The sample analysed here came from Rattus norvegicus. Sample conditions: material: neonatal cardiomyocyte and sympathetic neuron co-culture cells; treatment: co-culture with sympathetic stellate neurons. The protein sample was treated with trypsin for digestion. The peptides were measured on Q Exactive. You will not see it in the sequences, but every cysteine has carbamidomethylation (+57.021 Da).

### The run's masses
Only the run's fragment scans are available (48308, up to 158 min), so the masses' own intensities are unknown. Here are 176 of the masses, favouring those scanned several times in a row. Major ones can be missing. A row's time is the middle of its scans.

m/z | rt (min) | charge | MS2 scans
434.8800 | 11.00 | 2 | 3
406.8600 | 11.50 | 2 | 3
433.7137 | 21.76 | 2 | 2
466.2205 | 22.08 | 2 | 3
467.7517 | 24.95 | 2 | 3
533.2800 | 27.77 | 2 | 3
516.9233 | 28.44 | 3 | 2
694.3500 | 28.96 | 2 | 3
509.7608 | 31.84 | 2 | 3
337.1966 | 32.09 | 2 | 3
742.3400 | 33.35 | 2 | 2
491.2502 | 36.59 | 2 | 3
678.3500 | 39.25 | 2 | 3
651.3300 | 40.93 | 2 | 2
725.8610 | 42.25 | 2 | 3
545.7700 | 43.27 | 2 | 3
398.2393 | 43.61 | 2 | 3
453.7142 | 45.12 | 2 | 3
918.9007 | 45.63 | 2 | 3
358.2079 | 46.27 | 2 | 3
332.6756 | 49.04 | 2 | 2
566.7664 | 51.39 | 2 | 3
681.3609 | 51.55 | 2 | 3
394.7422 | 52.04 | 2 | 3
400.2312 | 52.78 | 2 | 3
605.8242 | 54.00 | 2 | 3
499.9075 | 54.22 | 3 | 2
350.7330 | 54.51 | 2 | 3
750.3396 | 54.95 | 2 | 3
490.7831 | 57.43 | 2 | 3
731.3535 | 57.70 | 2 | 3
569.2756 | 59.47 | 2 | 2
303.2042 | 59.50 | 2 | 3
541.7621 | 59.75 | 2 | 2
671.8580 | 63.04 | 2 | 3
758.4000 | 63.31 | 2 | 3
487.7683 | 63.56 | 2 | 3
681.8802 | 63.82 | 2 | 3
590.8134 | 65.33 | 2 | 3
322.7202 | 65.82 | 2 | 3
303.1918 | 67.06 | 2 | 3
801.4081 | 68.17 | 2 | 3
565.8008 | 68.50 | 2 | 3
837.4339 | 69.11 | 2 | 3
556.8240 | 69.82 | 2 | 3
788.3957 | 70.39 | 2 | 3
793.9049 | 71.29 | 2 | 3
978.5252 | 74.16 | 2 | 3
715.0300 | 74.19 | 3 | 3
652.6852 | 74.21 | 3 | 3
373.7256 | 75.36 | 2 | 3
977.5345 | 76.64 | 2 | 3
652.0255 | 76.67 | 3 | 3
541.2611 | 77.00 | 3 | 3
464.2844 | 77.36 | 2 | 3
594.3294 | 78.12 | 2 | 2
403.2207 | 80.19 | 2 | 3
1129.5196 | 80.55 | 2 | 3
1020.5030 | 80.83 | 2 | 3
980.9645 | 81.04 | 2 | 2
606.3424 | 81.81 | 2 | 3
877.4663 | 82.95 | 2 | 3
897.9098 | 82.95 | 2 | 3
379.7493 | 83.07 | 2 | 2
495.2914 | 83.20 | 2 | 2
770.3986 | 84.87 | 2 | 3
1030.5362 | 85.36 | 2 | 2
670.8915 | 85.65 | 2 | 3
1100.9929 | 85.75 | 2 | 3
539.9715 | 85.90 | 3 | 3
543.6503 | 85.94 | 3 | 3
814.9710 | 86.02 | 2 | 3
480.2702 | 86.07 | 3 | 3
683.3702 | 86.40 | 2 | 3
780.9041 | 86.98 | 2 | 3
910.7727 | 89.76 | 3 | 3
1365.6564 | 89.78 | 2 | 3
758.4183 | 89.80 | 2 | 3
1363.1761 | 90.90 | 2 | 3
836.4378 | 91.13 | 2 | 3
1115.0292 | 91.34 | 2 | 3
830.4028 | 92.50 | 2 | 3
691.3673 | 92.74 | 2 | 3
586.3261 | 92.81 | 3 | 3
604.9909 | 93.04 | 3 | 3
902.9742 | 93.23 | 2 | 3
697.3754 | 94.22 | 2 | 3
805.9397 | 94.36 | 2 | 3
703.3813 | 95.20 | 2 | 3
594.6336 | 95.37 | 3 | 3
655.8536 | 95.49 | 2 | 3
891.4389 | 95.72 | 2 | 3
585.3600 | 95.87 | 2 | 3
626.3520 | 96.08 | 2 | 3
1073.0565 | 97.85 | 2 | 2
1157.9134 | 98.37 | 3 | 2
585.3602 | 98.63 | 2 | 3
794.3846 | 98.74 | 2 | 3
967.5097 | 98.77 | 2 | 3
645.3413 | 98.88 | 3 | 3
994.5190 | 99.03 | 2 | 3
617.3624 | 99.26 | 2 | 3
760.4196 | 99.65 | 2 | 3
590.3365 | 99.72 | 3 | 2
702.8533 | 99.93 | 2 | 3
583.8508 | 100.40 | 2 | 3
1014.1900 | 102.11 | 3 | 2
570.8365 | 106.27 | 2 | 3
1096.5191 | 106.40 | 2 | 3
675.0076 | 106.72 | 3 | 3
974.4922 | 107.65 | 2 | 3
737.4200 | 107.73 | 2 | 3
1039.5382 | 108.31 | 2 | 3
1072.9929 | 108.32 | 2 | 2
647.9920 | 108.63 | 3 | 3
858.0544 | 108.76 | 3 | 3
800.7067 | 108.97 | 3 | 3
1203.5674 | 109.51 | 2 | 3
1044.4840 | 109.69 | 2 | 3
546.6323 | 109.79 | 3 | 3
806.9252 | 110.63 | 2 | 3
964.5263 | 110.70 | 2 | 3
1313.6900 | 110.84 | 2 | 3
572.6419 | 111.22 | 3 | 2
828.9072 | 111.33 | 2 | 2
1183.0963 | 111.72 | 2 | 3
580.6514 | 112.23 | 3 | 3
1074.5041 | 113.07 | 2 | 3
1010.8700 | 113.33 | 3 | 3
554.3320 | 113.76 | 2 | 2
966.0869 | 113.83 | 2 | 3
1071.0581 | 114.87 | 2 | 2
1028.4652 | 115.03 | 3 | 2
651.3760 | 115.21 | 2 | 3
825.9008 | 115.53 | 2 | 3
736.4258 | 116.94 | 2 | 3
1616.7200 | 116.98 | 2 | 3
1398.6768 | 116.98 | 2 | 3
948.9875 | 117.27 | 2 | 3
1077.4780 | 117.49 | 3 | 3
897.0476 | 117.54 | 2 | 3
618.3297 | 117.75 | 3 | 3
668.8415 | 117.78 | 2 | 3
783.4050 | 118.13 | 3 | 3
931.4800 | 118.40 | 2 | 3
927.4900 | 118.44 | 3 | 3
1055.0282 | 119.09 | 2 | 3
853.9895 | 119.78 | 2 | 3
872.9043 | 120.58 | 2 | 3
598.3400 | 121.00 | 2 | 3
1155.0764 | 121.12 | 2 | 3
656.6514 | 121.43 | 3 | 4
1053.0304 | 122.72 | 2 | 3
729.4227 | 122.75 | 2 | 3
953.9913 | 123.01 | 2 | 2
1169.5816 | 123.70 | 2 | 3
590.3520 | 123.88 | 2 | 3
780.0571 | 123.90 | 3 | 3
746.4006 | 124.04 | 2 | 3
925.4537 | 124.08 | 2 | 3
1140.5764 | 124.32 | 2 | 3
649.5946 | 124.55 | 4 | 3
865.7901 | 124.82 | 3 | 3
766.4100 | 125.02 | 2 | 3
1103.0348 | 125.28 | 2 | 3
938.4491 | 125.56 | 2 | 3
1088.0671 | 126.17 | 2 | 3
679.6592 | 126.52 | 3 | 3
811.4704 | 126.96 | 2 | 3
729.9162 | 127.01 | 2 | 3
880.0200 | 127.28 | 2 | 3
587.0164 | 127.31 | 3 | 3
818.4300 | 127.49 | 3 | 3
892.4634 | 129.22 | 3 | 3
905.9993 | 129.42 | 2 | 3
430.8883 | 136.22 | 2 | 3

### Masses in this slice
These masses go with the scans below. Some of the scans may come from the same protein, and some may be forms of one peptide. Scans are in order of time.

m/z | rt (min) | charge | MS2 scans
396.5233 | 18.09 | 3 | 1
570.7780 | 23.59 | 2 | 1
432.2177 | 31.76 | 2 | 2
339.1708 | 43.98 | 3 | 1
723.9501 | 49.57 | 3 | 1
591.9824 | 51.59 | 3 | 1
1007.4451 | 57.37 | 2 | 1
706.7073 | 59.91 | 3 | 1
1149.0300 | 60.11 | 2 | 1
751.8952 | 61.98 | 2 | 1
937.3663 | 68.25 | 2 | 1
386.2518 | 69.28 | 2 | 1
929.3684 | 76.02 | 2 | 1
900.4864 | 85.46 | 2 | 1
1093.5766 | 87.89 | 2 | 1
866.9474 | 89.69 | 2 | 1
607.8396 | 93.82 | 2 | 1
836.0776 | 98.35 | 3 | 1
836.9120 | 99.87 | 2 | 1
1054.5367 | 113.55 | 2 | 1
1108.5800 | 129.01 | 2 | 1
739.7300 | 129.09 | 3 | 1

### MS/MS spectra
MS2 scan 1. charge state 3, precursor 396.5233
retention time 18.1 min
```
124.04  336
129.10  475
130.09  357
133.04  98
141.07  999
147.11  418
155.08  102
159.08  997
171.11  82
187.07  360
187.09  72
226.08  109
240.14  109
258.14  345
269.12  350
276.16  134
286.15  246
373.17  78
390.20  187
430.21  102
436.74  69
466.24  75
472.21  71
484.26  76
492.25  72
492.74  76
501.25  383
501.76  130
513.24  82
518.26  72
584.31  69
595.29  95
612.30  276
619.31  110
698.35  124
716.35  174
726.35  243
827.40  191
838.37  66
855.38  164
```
Proposed peptide: GEERPTQNEK
Match confidence: 0.90
Fragment matches: y(1)-H2O 129.10, y(1)-NH3 130.09, y(1) 147.11, a(2) 159.08, b(2) 187.07, y(3)-NH3++ 187.09, y(2)-H2O 258.14, y(2) 276.16, internal-ER 286.15, y(3)-NH3 373.17, y(3) 390.20, y(7)++ 436.74, b(4) 472.21, y(8)-H2O++ 492.25, y(8)-NH3++ 492.74, y(8)++ 501.25, y(4) 518.26, y(5) 619.31, y(6)-H2O 698.35, y(6) 716.35

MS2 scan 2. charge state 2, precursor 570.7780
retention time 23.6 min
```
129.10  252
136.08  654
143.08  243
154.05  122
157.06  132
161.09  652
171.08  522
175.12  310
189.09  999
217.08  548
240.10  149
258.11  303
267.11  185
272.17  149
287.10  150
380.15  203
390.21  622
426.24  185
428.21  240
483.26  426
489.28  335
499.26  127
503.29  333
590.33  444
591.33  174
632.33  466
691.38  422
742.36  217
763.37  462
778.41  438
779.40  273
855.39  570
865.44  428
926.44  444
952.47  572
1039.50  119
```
Proposed peptide: TSSSSTTVGSAR
Match confidence: 0.99
Fragment matches: a(2) 161.09, b(2)-H2O 171.08, y(1) 175.12, b(2) 189.09, b(3)-H2O 258.11, y(4) 390.21, y(5) 489.28, y(6) 590.33, y(7) 691.38, y(8) 778.41, y(9) 865.44, y(10) 952.47, y(11) 1039.50

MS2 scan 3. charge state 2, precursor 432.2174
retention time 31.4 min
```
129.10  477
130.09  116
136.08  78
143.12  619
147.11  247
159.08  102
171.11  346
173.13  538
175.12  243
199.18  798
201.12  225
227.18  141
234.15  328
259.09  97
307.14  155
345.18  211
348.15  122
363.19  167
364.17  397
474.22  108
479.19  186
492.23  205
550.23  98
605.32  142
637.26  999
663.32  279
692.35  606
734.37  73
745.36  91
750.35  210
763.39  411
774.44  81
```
Proposed peptide: ILSDCQK
Match confidence: 0.95
Fragment matches: y(1)-H2O 129.10, y(1)-NH3 130.09, y(1) 147.11, a(2) 199.18, b(2) 227.18, y(4) 550.23, y(5) 637.26, y(6) 750.35
Another precursor seems to contribute: VASLEESK/2 at m/z 431.73, with b(2) 171.11, y(2) 234.15, y(3) 363.19, y(5) 605.32, y(6) 692.35, y(7) 763.39

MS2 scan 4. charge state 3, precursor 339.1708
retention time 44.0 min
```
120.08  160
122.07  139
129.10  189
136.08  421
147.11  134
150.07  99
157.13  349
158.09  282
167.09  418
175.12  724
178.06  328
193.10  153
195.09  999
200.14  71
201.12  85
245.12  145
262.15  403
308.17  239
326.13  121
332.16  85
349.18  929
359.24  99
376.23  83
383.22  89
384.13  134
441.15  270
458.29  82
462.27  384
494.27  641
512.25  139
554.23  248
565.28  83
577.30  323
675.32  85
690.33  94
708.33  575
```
Proposed peptide: LGHMDLSSR
Match confidence: 0.99
Fragment matches: y(1)-NH3 158.09, internal-GH-CO 167.09, y(1) 175.12, internal-GH 195.09, internal-LS 201.12, y(2)-NH3 245.12, y(2) 262.15, b(3) 308.17, internal-GHM 326.13, y(3)-NH3 332.16, y(3) 349.18, internal-HMD 384.13, internal-GHMD 441.15, y(4) 462.27, b(5) 554.23, y(5) 577.30, y(6)-H2O 690.33, y(6) 708.33

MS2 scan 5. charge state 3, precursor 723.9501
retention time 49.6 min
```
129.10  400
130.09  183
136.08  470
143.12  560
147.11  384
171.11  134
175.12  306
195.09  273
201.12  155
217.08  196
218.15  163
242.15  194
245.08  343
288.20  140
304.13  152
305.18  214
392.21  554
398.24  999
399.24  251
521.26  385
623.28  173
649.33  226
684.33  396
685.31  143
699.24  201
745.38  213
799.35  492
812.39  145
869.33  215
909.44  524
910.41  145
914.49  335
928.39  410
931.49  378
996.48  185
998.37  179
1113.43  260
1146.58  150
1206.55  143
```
Proposed peptide: GLGEHEMDEDEEDYESSAK
Match confidence: 0.99
Fragment matches: y(1)-H2O 129.10, y(1)-NH3 130.09, immonium Y 136.08, a(2) 143.12, y(1) 147.11, b(2) 171.11, y(2)-NH3 201.12, internal-ES 217.08, y(2) 218.15, internal-DE 245.08, y(3) 305.18, y(4) 392.21, y(5) 521.26, b(6) 623.28, y(6) 684.33, y(7) 799.35, b(8) 869.33, y(8) 928.39, b(9) 998.37, b(10) 1113.43

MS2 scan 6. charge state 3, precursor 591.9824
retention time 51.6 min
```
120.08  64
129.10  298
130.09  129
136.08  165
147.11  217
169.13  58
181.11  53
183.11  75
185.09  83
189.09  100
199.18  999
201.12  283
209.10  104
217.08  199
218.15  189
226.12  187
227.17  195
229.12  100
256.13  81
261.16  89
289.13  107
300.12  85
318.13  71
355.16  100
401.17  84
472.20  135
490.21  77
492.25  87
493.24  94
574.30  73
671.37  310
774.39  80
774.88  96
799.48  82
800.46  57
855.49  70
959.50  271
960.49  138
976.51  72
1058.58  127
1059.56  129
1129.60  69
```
Proposed peptide: LISETTAVCKPEQVAK
Match confidence: 0.99
Fragment matches: y(1)-H2O 129.10, y(1)-NH3 130.09, y(1) 147.11, internal-SE-CO 189.09, a(2) 199.18, y(2)-NH3 201.12, internal-SE 217.08, y(2) 218.15, b(2) 227.17, internal-CK 289.13, internal-SET-H2O 300.12, internal-SET 318.13, y(6) 671.37, y(14)++ 774.39, y(7) 799.48, y(8) 959.50, y(9) 1058.58, y(10) 1129.60

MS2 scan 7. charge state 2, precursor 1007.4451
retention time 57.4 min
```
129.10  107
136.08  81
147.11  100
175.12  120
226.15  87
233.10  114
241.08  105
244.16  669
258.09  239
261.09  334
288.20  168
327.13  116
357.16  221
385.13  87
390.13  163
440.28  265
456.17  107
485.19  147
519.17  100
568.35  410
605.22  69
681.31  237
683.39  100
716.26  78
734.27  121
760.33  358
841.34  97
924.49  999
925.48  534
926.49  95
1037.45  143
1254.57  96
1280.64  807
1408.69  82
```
Proposed peptide: MEEESGAPCVPSGN(deam)GAPVPK
Match confidence: 0.95
Fragment matches: y(1)-H2O 129.10, y(1) 147.11, y(2)-H2O 226.15, a(2) 233.10, y(2) 244.16, internal-PC 258.09, b(2) 261.09, b(3) 390.13, y(4) 440.28, b(4) 519.17, y(6) 568.35, b(7)-H2O 716.26, b(7) 734.27, y(10) 924.49, y(13) 1280.64, y(15) 1408.69

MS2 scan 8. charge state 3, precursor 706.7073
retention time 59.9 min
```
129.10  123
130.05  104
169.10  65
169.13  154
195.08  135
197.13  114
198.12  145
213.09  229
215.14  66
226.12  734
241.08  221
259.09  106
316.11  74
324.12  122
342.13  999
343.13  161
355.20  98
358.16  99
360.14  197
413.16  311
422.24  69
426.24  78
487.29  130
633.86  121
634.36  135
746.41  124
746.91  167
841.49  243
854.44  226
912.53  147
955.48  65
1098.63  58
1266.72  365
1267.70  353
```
Proposed peptide: (ac)-SETAPVPQPASVAPEKPAATK
Match confidence: 0.90
Fragment matches: y(1)-H2O 129.10, b(1) 130.05, internal-AP 169.10, internal-PV-CO 169.13, internal-PV 197.13, internal-PQ-CO 198.12, internal-PQ 226.12, b(2)-H2O 241.08, b(2) 259.09, b(3)-H2O 342.13, internal-PEK 355.20, b(3) 360.14, b(4)-H2O 413.16, internal-PVPQ 422.24, internal-APEK 426.24, y(5) 487.29, y(13)++ 633.86, y(13)++ M+1 634.36, y(15)++ 746.41, y(15)++ M+1 746.91, y(8) 841.49, y(9) 912.53, y(11) 1098.63, y(13) 1266.72

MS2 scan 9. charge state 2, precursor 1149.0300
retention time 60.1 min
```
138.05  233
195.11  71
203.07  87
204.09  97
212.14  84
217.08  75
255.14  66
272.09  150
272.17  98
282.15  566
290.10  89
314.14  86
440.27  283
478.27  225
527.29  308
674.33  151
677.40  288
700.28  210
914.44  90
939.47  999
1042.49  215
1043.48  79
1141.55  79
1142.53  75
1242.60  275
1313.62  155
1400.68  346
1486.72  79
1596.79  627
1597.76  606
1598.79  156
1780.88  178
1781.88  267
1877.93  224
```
Proposed peptide: SDSEPPSPVSATVQEEESPAPR as its M+1 isotope
Match confidence: 0.99
Fragment matches: internal-PP 195.11, b(2) 203.07, internal-SE 217.08, y(2)-NH3 255.14, b(3)-H2O 272.09, y(2) 272.17, internal-PPS 282.15, b(3) 290.10, internal-SEP 314.14, y(4) 440.27, internal-PPSPV 478.27, y(5) 527.29, b(7) 700.28, y(8) 914.44, y(18)++ 939.47, y(9) 1042.49, y(10) 1141.55, y(11) 1242.60, y(12) 1313.62, y(13) 1400.68, y(15) 1596.79, y(17) 1780.88, y(17) M+1 1781.88, y(18) 1877.93

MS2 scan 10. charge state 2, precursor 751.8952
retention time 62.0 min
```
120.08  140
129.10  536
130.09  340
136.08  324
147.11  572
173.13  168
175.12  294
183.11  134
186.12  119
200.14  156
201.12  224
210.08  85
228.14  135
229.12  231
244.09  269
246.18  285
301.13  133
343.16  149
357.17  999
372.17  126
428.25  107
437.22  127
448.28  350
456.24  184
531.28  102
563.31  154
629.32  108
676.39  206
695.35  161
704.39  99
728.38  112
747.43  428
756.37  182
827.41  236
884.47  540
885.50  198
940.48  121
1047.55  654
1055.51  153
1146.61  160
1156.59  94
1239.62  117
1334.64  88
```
Proposed peptide: IDQVYHALDTTVK
Match confidence: 0.99
Fragment matches: y(1)-H2O 129.10, y(1)-NH3 130.09, immonium Y 136.08, y(1) 147.11, internal-QV-CO 200.14, a(2) 201.12, internal-QV 228.14, b(2) 229.12, internal-DQ 244.09, y(2) 246.18, internal-YH 301.13, internal-DQV 343.16, b(3) 357.17, internal-YHA 372.17, a(4) 428.25, y(4) 448.28, b(4) 456.24, y(5) 563.31, y(11)-NH3++ 629.32, y(6) 676.39, y(12)++ 695.35, y(7) 747.43, b(6) 756.37, b(7) 827.41, y(8) 884.47, b(8) 940.48, y(9) 1047.55, b(9) 1055.51, y(10) 1146.61, b(10) 1156.59, b(11)-H2O 1239.62

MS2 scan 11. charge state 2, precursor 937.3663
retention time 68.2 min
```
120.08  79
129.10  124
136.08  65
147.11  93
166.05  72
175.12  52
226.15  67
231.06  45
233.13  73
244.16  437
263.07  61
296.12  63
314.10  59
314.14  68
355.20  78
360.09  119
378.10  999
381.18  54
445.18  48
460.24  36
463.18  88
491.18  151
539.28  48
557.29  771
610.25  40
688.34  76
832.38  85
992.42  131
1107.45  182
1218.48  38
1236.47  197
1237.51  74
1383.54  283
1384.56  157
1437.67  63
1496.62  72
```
Proposed peptide: DDM(ox)IFEDCGSMPSEPK
Match confidence: 0.99
Fragment matches: immonium F 120.08, y(1)-H2O 129.10, y(1) 147.11, y(2)-H2O 226.15, b(2) 231.06, y(2) 244.16, internal-DM(ox) 263.07, internal-PSE-H2O 296.12, b(3)-CH4SO 314.10, internal-PSE 314.14, y(3)-H2O 355.20, b(3)-H2O 360.09, b(3) 378.10, y(4) 460.24, a(4) 463.18, b(4) 491.18, y(5)-H2O 539.28, y(5) 557.29, y(6) 688.34, y(8) 832.38, y(9) 992.42, y(10) 1107.45, y(11)-H2O 1218.48, y(11) 1236.47, y(12) 1383.54, y(13) 1496.62

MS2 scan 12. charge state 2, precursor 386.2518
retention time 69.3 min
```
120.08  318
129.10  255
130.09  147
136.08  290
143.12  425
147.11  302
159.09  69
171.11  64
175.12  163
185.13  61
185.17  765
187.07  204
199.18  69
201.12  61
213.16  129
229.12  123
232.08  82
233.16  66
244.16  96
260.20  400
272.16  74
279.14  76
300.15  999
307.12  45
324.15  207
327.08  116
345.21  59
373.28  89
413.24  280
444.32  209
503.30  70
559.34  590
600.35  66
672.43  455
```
Proposed peptide: VLDALIK
Match confidence: 0.98
Fragment matches: y(1)-H2O 129.10, y(1)-NH3 130.09, y(1) 147.11, a(2) 185.17, internal-DA 187.07, internal-LD-CO 201.12, b(2) 213.16, internal-LD 229.12, y(2) 260.20, internal-LDA 300.15, y(3) 373.28, y(4) 444.32, y(5) 559.34, y(6) 672.43

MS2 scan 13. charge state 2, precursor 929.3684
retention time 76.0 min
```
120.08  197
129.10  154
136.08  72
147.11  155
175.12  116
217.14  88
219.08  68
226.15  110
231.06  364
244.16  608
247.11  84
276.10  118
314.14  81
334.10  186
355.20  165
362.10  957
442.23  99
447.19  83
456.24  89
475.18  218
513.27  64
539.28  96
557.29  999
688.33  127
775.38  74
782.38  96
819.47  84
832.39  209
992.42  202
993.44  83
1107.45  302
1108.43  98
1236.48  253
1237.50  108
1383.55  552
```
Compared with scan 11, the neutral mass is about 16.00 Da lighter. The peaks in common include that scan's y(2), y(5), y(6), y(8), y(9), y(10), y(11) and y(12). Moved by the same mass: that scan's b(3) to 362.10, b(4) to 475.18.
Proposed peptide: DDMIFEDCGSMPSEPK
Match confidence: 0.99
Fragment matches: immonium F 120.08, y(1)-H2O 129.10, y(1) 147.11, internal-SM 219.08, y(2)-H2O 226.15, b(2) 231.06, y(2) 244.16, internal-GSM 276.10, a(3) 334.10, y(3)-H2O 355.20, b(3) 362.10, y(4)-H2O 442.23, a(4) 447.19, b(4) 475.18, y(5)-H2O 539.28, y(5) 557.29, y(6) 688.33, y(7) 775.38, y(8) 832.39, y(9) 992.42, y(10) 1107.45, y(11) 1236.48, y(12) 1383.55

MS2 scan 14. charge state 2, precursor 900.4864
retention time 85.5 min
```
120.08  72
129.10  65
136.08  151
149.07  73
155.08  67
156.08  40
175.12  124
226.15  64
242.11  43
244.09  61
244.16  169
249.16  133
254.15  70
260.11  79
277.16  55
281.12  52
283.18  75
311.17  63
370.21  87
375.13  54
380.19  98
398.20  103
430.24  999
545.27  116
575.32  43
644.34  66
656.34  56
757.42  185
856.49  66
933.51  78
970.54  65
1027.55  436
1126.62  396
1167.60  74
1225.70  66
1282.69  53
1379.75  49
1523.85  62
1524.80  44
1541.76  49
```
Proposed peptide: LYSGPGVVGNVLVDPSAR
Match confidence: 0.99
Fragment matches: immonium Y 136.08, internal-GP 155.08, y(1) 175.12, internal-SGP 242.11, a(2) 249.16, internal-PGV 254.15, b(2) 277.16, internal-GPGV 311.17, internal-VVGN 370.21, y(4) 430.24, y(5) 545.27, y(6) 644.34, b(7)-H2O 656.34, y(7) 757.42, y(8) 856.49, y(9) 970.54, y(10) 1027.55, y(11) 1126.62, y(12) 1225.70, y(13) 1282.69, y(14) 1379.75, y(16) 1523.85

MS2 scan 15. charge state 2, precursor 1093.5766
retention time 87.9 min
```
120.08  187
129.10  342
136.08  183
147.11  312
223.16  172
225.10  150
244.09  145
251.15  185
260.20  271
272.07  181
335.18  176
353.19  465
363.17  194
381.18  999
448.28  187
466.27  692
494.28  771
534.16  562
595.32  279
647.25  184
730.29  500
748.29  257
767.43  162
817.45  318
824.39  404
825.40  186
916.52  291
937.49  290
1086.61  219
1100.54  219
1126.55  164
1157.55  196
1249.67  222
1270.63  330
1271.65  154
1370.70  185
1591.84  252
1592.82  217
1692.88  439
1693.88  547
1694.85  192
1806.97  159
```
Proposed peptide: VGSHITGGDIYGIVNENSLIK
Match confidence: 0.99
Fragment matches: a(2) 129.10, immonium Y 136.08, y(1) 147.11, internal-HI-CO 223.16, internal-SH 225.10, internal-NE 244.09, internal-HI 251.15, y(2) 260.20, a(4) 353.19, b(4)-H2O 363.17, b(4) 381.18, b(5) 494.28, b(6) 595.32, y(7) 817.45, b(9) 824.39, y(8) 916.52, b(10) 937.49, y(10) 1086.61, b(11) 1100.54, b(12) 1157.55, y(11) 1249.67, b(13) 1270.63, y(15) 1591.84, y(16) 1692.88, y(16) M+1 1693.88

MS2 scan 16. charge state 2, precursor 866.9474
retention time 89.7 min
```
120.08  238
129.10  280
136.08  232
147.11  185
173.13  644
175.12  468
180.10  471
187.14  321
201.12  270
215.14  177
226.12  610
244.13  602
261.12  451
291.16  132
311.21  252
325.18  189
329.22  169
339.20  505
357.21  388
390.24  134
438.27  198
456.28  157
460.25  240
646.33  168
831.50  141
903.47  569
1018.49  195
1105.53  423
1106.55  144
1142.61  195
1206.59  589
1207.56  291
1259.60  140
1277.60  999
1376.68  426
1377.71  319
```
Proposed peptide: AATIVATSDGSLWGLDR
Match confidence: 0.99
Fragment matches: internal-SL-CO 173.13, y(1) 175.12, internal-TI-CO 187.14, internal-SL 201.12, internal-TI 215.14, b(3)-H2O 226.12, b(3) 244.13, a(4) 329.22, b(4)-H2O 339.20, b(4) 357.21, b(5)-H2O 438.27, b(5) 456.28, y(4) 460.25, y(5) 646.33, y(8) 903.47, y(9) 1018.49, y(10) 1105.53, y(11) 1206.59, y(12)-H2O 1259.60, y(12) 1277.60, y(13) 1376.68

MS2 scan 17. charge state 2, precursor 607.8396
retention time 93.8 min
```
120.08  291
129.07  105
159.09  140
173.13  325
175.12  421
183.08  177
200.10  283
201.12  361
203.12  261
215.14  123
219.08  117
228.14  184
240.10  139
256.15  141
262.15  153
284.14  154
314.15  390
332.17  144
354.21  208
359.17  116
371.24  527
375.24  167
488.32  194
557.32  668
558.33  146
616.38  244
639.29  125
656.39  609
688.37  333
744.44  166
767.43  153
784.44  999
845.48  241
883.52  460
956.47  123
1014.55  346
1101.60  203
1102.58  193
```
Proposed peptide: LSMVQVWPVR
Match confidence: 0.99
Fragment matches: immonium W 159.09, a(2) 173.13, y(1) 175.12, b(2) 201.12, internal-SM 219.08, internal-VQ 228.14, internal-WP-CO 256.15, internal-WP 284.14, b(3)-H2O 314.15, b(3) 332.17, y(3)-NH3 354.21, internal-MVQ 359.17, y(3) 371.24, y(4) 557.32, y(5) 656.39, y(6)-NH3 767.43, y(6) 784.44, y(7) 883.52, y(8) 1014.55, y(9) 1101.60

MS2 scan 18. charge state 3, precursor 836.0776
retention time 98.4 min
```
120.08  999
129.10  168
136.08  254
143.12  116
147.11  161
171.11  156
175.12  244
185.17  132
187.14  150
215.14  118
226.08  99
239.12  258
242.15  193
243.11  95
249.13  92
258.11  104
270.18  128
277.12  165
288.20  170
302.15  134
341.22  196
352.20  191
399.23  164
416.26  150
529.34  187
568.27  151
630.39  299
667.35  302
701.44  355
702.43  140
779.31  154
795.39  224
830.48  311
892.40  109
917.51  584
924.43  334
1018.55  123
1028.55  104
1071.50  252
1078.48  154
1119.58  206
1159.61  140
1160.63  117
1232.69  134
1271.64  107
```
Proposed peptide: THLSEVQEFFENQSEATLQLR
Match confidence: 0.99
Fragment matches: immonium F 120.08, y(1) 175.12, internal-TL-CO 187.14, internal-TL 215.14, b(2) 239.12, internal-LQ 242.15, internal-QE 258.11, y(2) 288.20, b(3) 352.20, y(3)-NH3 399.23, y(3) 416.26, y(4) 529.34, b(5) 568.27, y(5) 630.39, b(6) 667.35, y(6) 701.44, b(7) 795.39, y(7) 830.48, y(8) 917.51, b(8) 924.43, y(9)-NH3 1028.55, b(9) 1071.50, y(10) 1159.61, y(11)-NH3 1271.64

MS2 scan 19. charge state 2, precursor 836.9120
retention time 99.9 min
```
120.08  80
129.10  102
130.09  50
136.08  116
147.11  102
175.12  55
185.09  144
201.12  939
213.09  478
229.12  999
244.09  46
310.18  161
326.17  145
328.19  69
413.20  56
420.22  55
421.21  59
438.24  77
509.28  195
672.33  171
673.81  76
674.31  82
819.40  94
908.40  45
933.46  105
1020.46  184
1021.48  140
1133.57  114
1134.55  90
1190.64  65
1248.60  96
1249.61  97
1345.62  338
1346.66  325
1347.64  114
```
Proposed peptide: DLVPDLSNFYAQYK
Match confidence: 0.99
Fragment matches: immonium F 120.08, y(1)-H2O 129.10, y(1)-NH3 130.09, immonium Y 136.08, y(1) 147.11, internal-PD-CO 185.09, a(2) 201.12, internal-PD 213.09, b(2) 229.12, y(2) 310.18, internal-PDL 326.17, b(3) 328.19, internal-PDLS 413.20, y(3)-H2O 420.22, y(3)-NH3 421.21, y(3) 438.24, y(4) 509.28, y(5) 672.33, internal-PDLSNF 674.31, y(6) 819.40, y(7) 933.46, y(8) 1020.46, y(9) 1133.57, y(10) 1248.60, y(10) M+1 1249.61, y(11) 1345.62

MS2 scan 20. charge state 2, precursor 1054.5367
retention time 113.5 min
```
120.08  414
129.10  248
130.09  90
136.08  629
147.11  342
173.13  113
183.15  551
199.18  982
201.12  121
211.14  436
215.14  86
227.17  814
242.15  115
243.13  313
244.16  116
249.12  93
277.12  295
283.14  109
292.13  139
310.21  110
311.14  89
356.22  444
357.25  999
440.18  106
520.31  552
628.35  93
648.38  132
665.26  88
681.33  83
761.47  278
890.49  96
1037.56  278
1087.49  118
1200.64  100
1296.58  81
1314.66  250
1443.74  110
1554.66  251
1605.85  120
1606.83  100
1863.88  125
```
Proposed peptide: LLEFYQNYFEIQYPLK
Match confidence: 0.99
Fragment matches: immonium F 120.08, y(1)-H2O 129.10, y(1)-NH3 130.09, immonium Y 136.08, y(1) 147.11, internal-PL-CO 183.15, a(2) 199.18, internal-PL 211.14, internal-LE-CO 215.14, b(2) 227.17, internal-IQ 242.15, internal-LE 243.13, internal-YQ 292.13, b(3) 356.22, y(3) 357.25, y(4) 520.31, y(5) 648.38, y(6) 761.47, y(7) 890.49, y(8) 1037.56, y(9) 1200.64, y(10) 1314.66, y(14)-H2O 1863.88

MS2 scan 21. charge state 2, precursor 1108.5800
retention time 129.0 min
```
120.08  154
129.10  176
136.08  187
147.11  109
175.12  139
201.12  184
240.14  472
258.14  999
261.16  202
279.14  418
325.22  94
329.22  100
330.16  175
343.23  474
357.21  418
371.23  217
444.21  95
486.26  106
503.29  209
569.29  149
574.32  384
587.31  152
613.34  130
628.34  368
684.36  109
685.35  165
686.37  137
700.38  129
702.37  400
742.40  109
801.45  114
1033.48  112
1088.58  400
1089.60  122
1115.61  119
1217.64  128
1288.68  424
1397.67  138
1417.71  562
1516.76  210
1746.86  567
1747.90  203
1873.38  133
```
Proposed peptide: ISGLVTEVESLTDAVQALENK
Match confidence: 0.99
Fragment matches: y(1)-H2O 129.10, y(1) 147.11, b(2) 201.12, b(3)-H2O 240.14, b(3) 258.14, y(2) 261.16, internal-VTE 330.16, a(4) 343.23, internal-SGLV 357.21, b(4) 371.23, y(4)-NH3 486.26, y(4) 503.29, y(5) 574.32, y(6)-H2O 684.36, y(6)-NH3 685.35, b(7) 700.38, y(6) 702.37, y(7) 801.45, y(10) 1088.58, y(12) 1288.68, y(13) 1417.71, y(14) 1516.76, y(16) 1746.86

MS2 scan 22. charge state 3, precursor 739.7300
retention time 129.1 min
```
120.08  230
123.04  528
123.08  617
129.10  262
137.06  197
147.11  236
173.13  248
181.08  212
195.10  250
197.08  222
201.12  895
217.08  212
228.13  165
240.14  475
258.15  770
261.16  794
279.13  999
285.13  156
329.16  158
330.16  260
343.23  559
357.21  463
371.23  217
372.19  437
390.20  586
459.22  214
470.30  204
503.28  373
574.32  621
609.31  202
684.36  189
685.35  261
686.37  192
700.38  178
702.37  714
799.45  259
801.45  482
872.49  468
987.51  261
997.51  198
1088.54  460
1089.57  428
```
Proposed peptide: ISGLVTEVESLTDAVQALENK as its M+1 isotope
Match confidence: 0.99
Fragment matches: y(1)-H2O 129.10, y(1) 147.11, a(2) 173.13, b(2) 201.12, internal-ES 217.08, internal-VQ 228.13, b(3)-H2O 240.14, b(3) 258.15, y(2) 261.16, internal-VTE 330.16, a(4) 343.23, internal-SGLV 357.21, b(4) 371.23, y(3)-H2O 372.19, y(3) 390.20, b(5) 470.30, y(4) 503.28, y(5) 574.32, y(6)-H2O 684.36, y(6)-NH3 685.35, b(7) 700.38, y(6) 702.37, b(8) 799.45, y(7) 801.45, y(8) 872.49, y(9) 987.51, b(10)-H2O 997.51, y(10) 1088.54

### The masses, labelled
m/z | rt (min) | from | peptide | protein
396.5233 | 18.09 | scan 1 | GEERPTQNEK | Hnrnpm
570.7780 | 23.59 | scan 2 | TSSSSTTVGSAR | Myadm
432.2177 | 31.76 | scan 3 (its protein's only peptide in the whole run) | ILSDCQK | Fzd6 (rests on one peptide)
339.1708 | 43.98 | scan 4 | LGHMDLSSR | Lnpep
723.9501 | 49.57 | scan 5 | GLGEHEMDEDEEDYESSAK | Lnpep
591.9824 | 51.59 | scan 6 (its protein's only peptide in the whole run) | LISETTAVCKPEQVAK | Kdsr (rests on one peptide)
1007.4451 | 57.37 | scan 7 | MEEESGAPCVPSGN(deam)GAPVPK | Hnrnpm
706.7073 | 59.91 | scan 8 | (ac)-SETAPVPQPASVAPEKPAATK | H1-1
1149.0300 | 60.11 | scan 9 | SDSEPPSPVSATVQEEESPAPR as its M+1 isotope | Jph2
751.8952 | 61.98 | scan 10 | IDQVYHALDTTVK | Lnpep
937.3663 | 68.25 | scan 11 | DDM(ox)IFEDCGSMPSEPK | Atp1b1
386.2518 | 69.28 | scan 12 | VLDALIK | Sdhb
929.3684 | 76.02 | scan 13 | DDMIFEDCGSMPSEPK | Atp1b1
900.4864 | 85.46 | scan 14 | LYSGPGVVGNVLVDPSAR | Gmppb
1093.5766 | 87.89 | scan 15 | VGSHITGGDIYGIVNENSLIK | Atp6v1a
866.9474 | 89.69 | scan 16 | AATIVATSDGSLWGLDR | Prkar2a
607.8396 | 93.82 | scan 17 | LSMVQVWPVR | Atp6v1a
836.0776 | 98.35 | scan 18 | THLSEVQEFFENQSEATLQLR | Lnpep
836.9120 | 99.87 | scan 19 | DLVPDLSNFYAQYK | Sdhb
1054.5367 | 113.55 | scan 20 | LLEFYQNYFEIQYPLK | Lnpep
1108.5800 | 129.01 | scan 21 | ISGLVTEVESLTDAVQALENK | Ikbip (or a close relative)
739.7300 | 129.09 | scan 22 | ISGLVTEVESLTDAVQALENK as its M+1 isotope | Ikbip (or a close relative)

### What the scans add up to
- Scans 1 and 7: 2 peptides of Heterogeneous nuclear ribonucleoprotein M (Hnrnpm, Q62826). These scans cover residues 18-47 of its 690 residues.
- Scans 4, 5, 10, 18 and 20: 5 peptides of Leucyl-cystinyl aminopeptidase (Lnpep, P97629). These scans cover residues 57-75, 387-415, 782-790 and 978-998 of its 1025 residues.
- Scans 12 and 19: 2 peptides of Succinate dehydrogenase [ubiquinone] iron-sulfur subunit, mitochondrial (Sdhb, P21913). These scans cover residues 74-80 and 140-153 of its 282 residues.
- Scans 15 and 17: 2 peptides of V-type proton ATPase catalytic subunit A (Atp6v1a, A0A1W2Q641). These scans cover residues 189-209 and 249-258 of its 663 residues.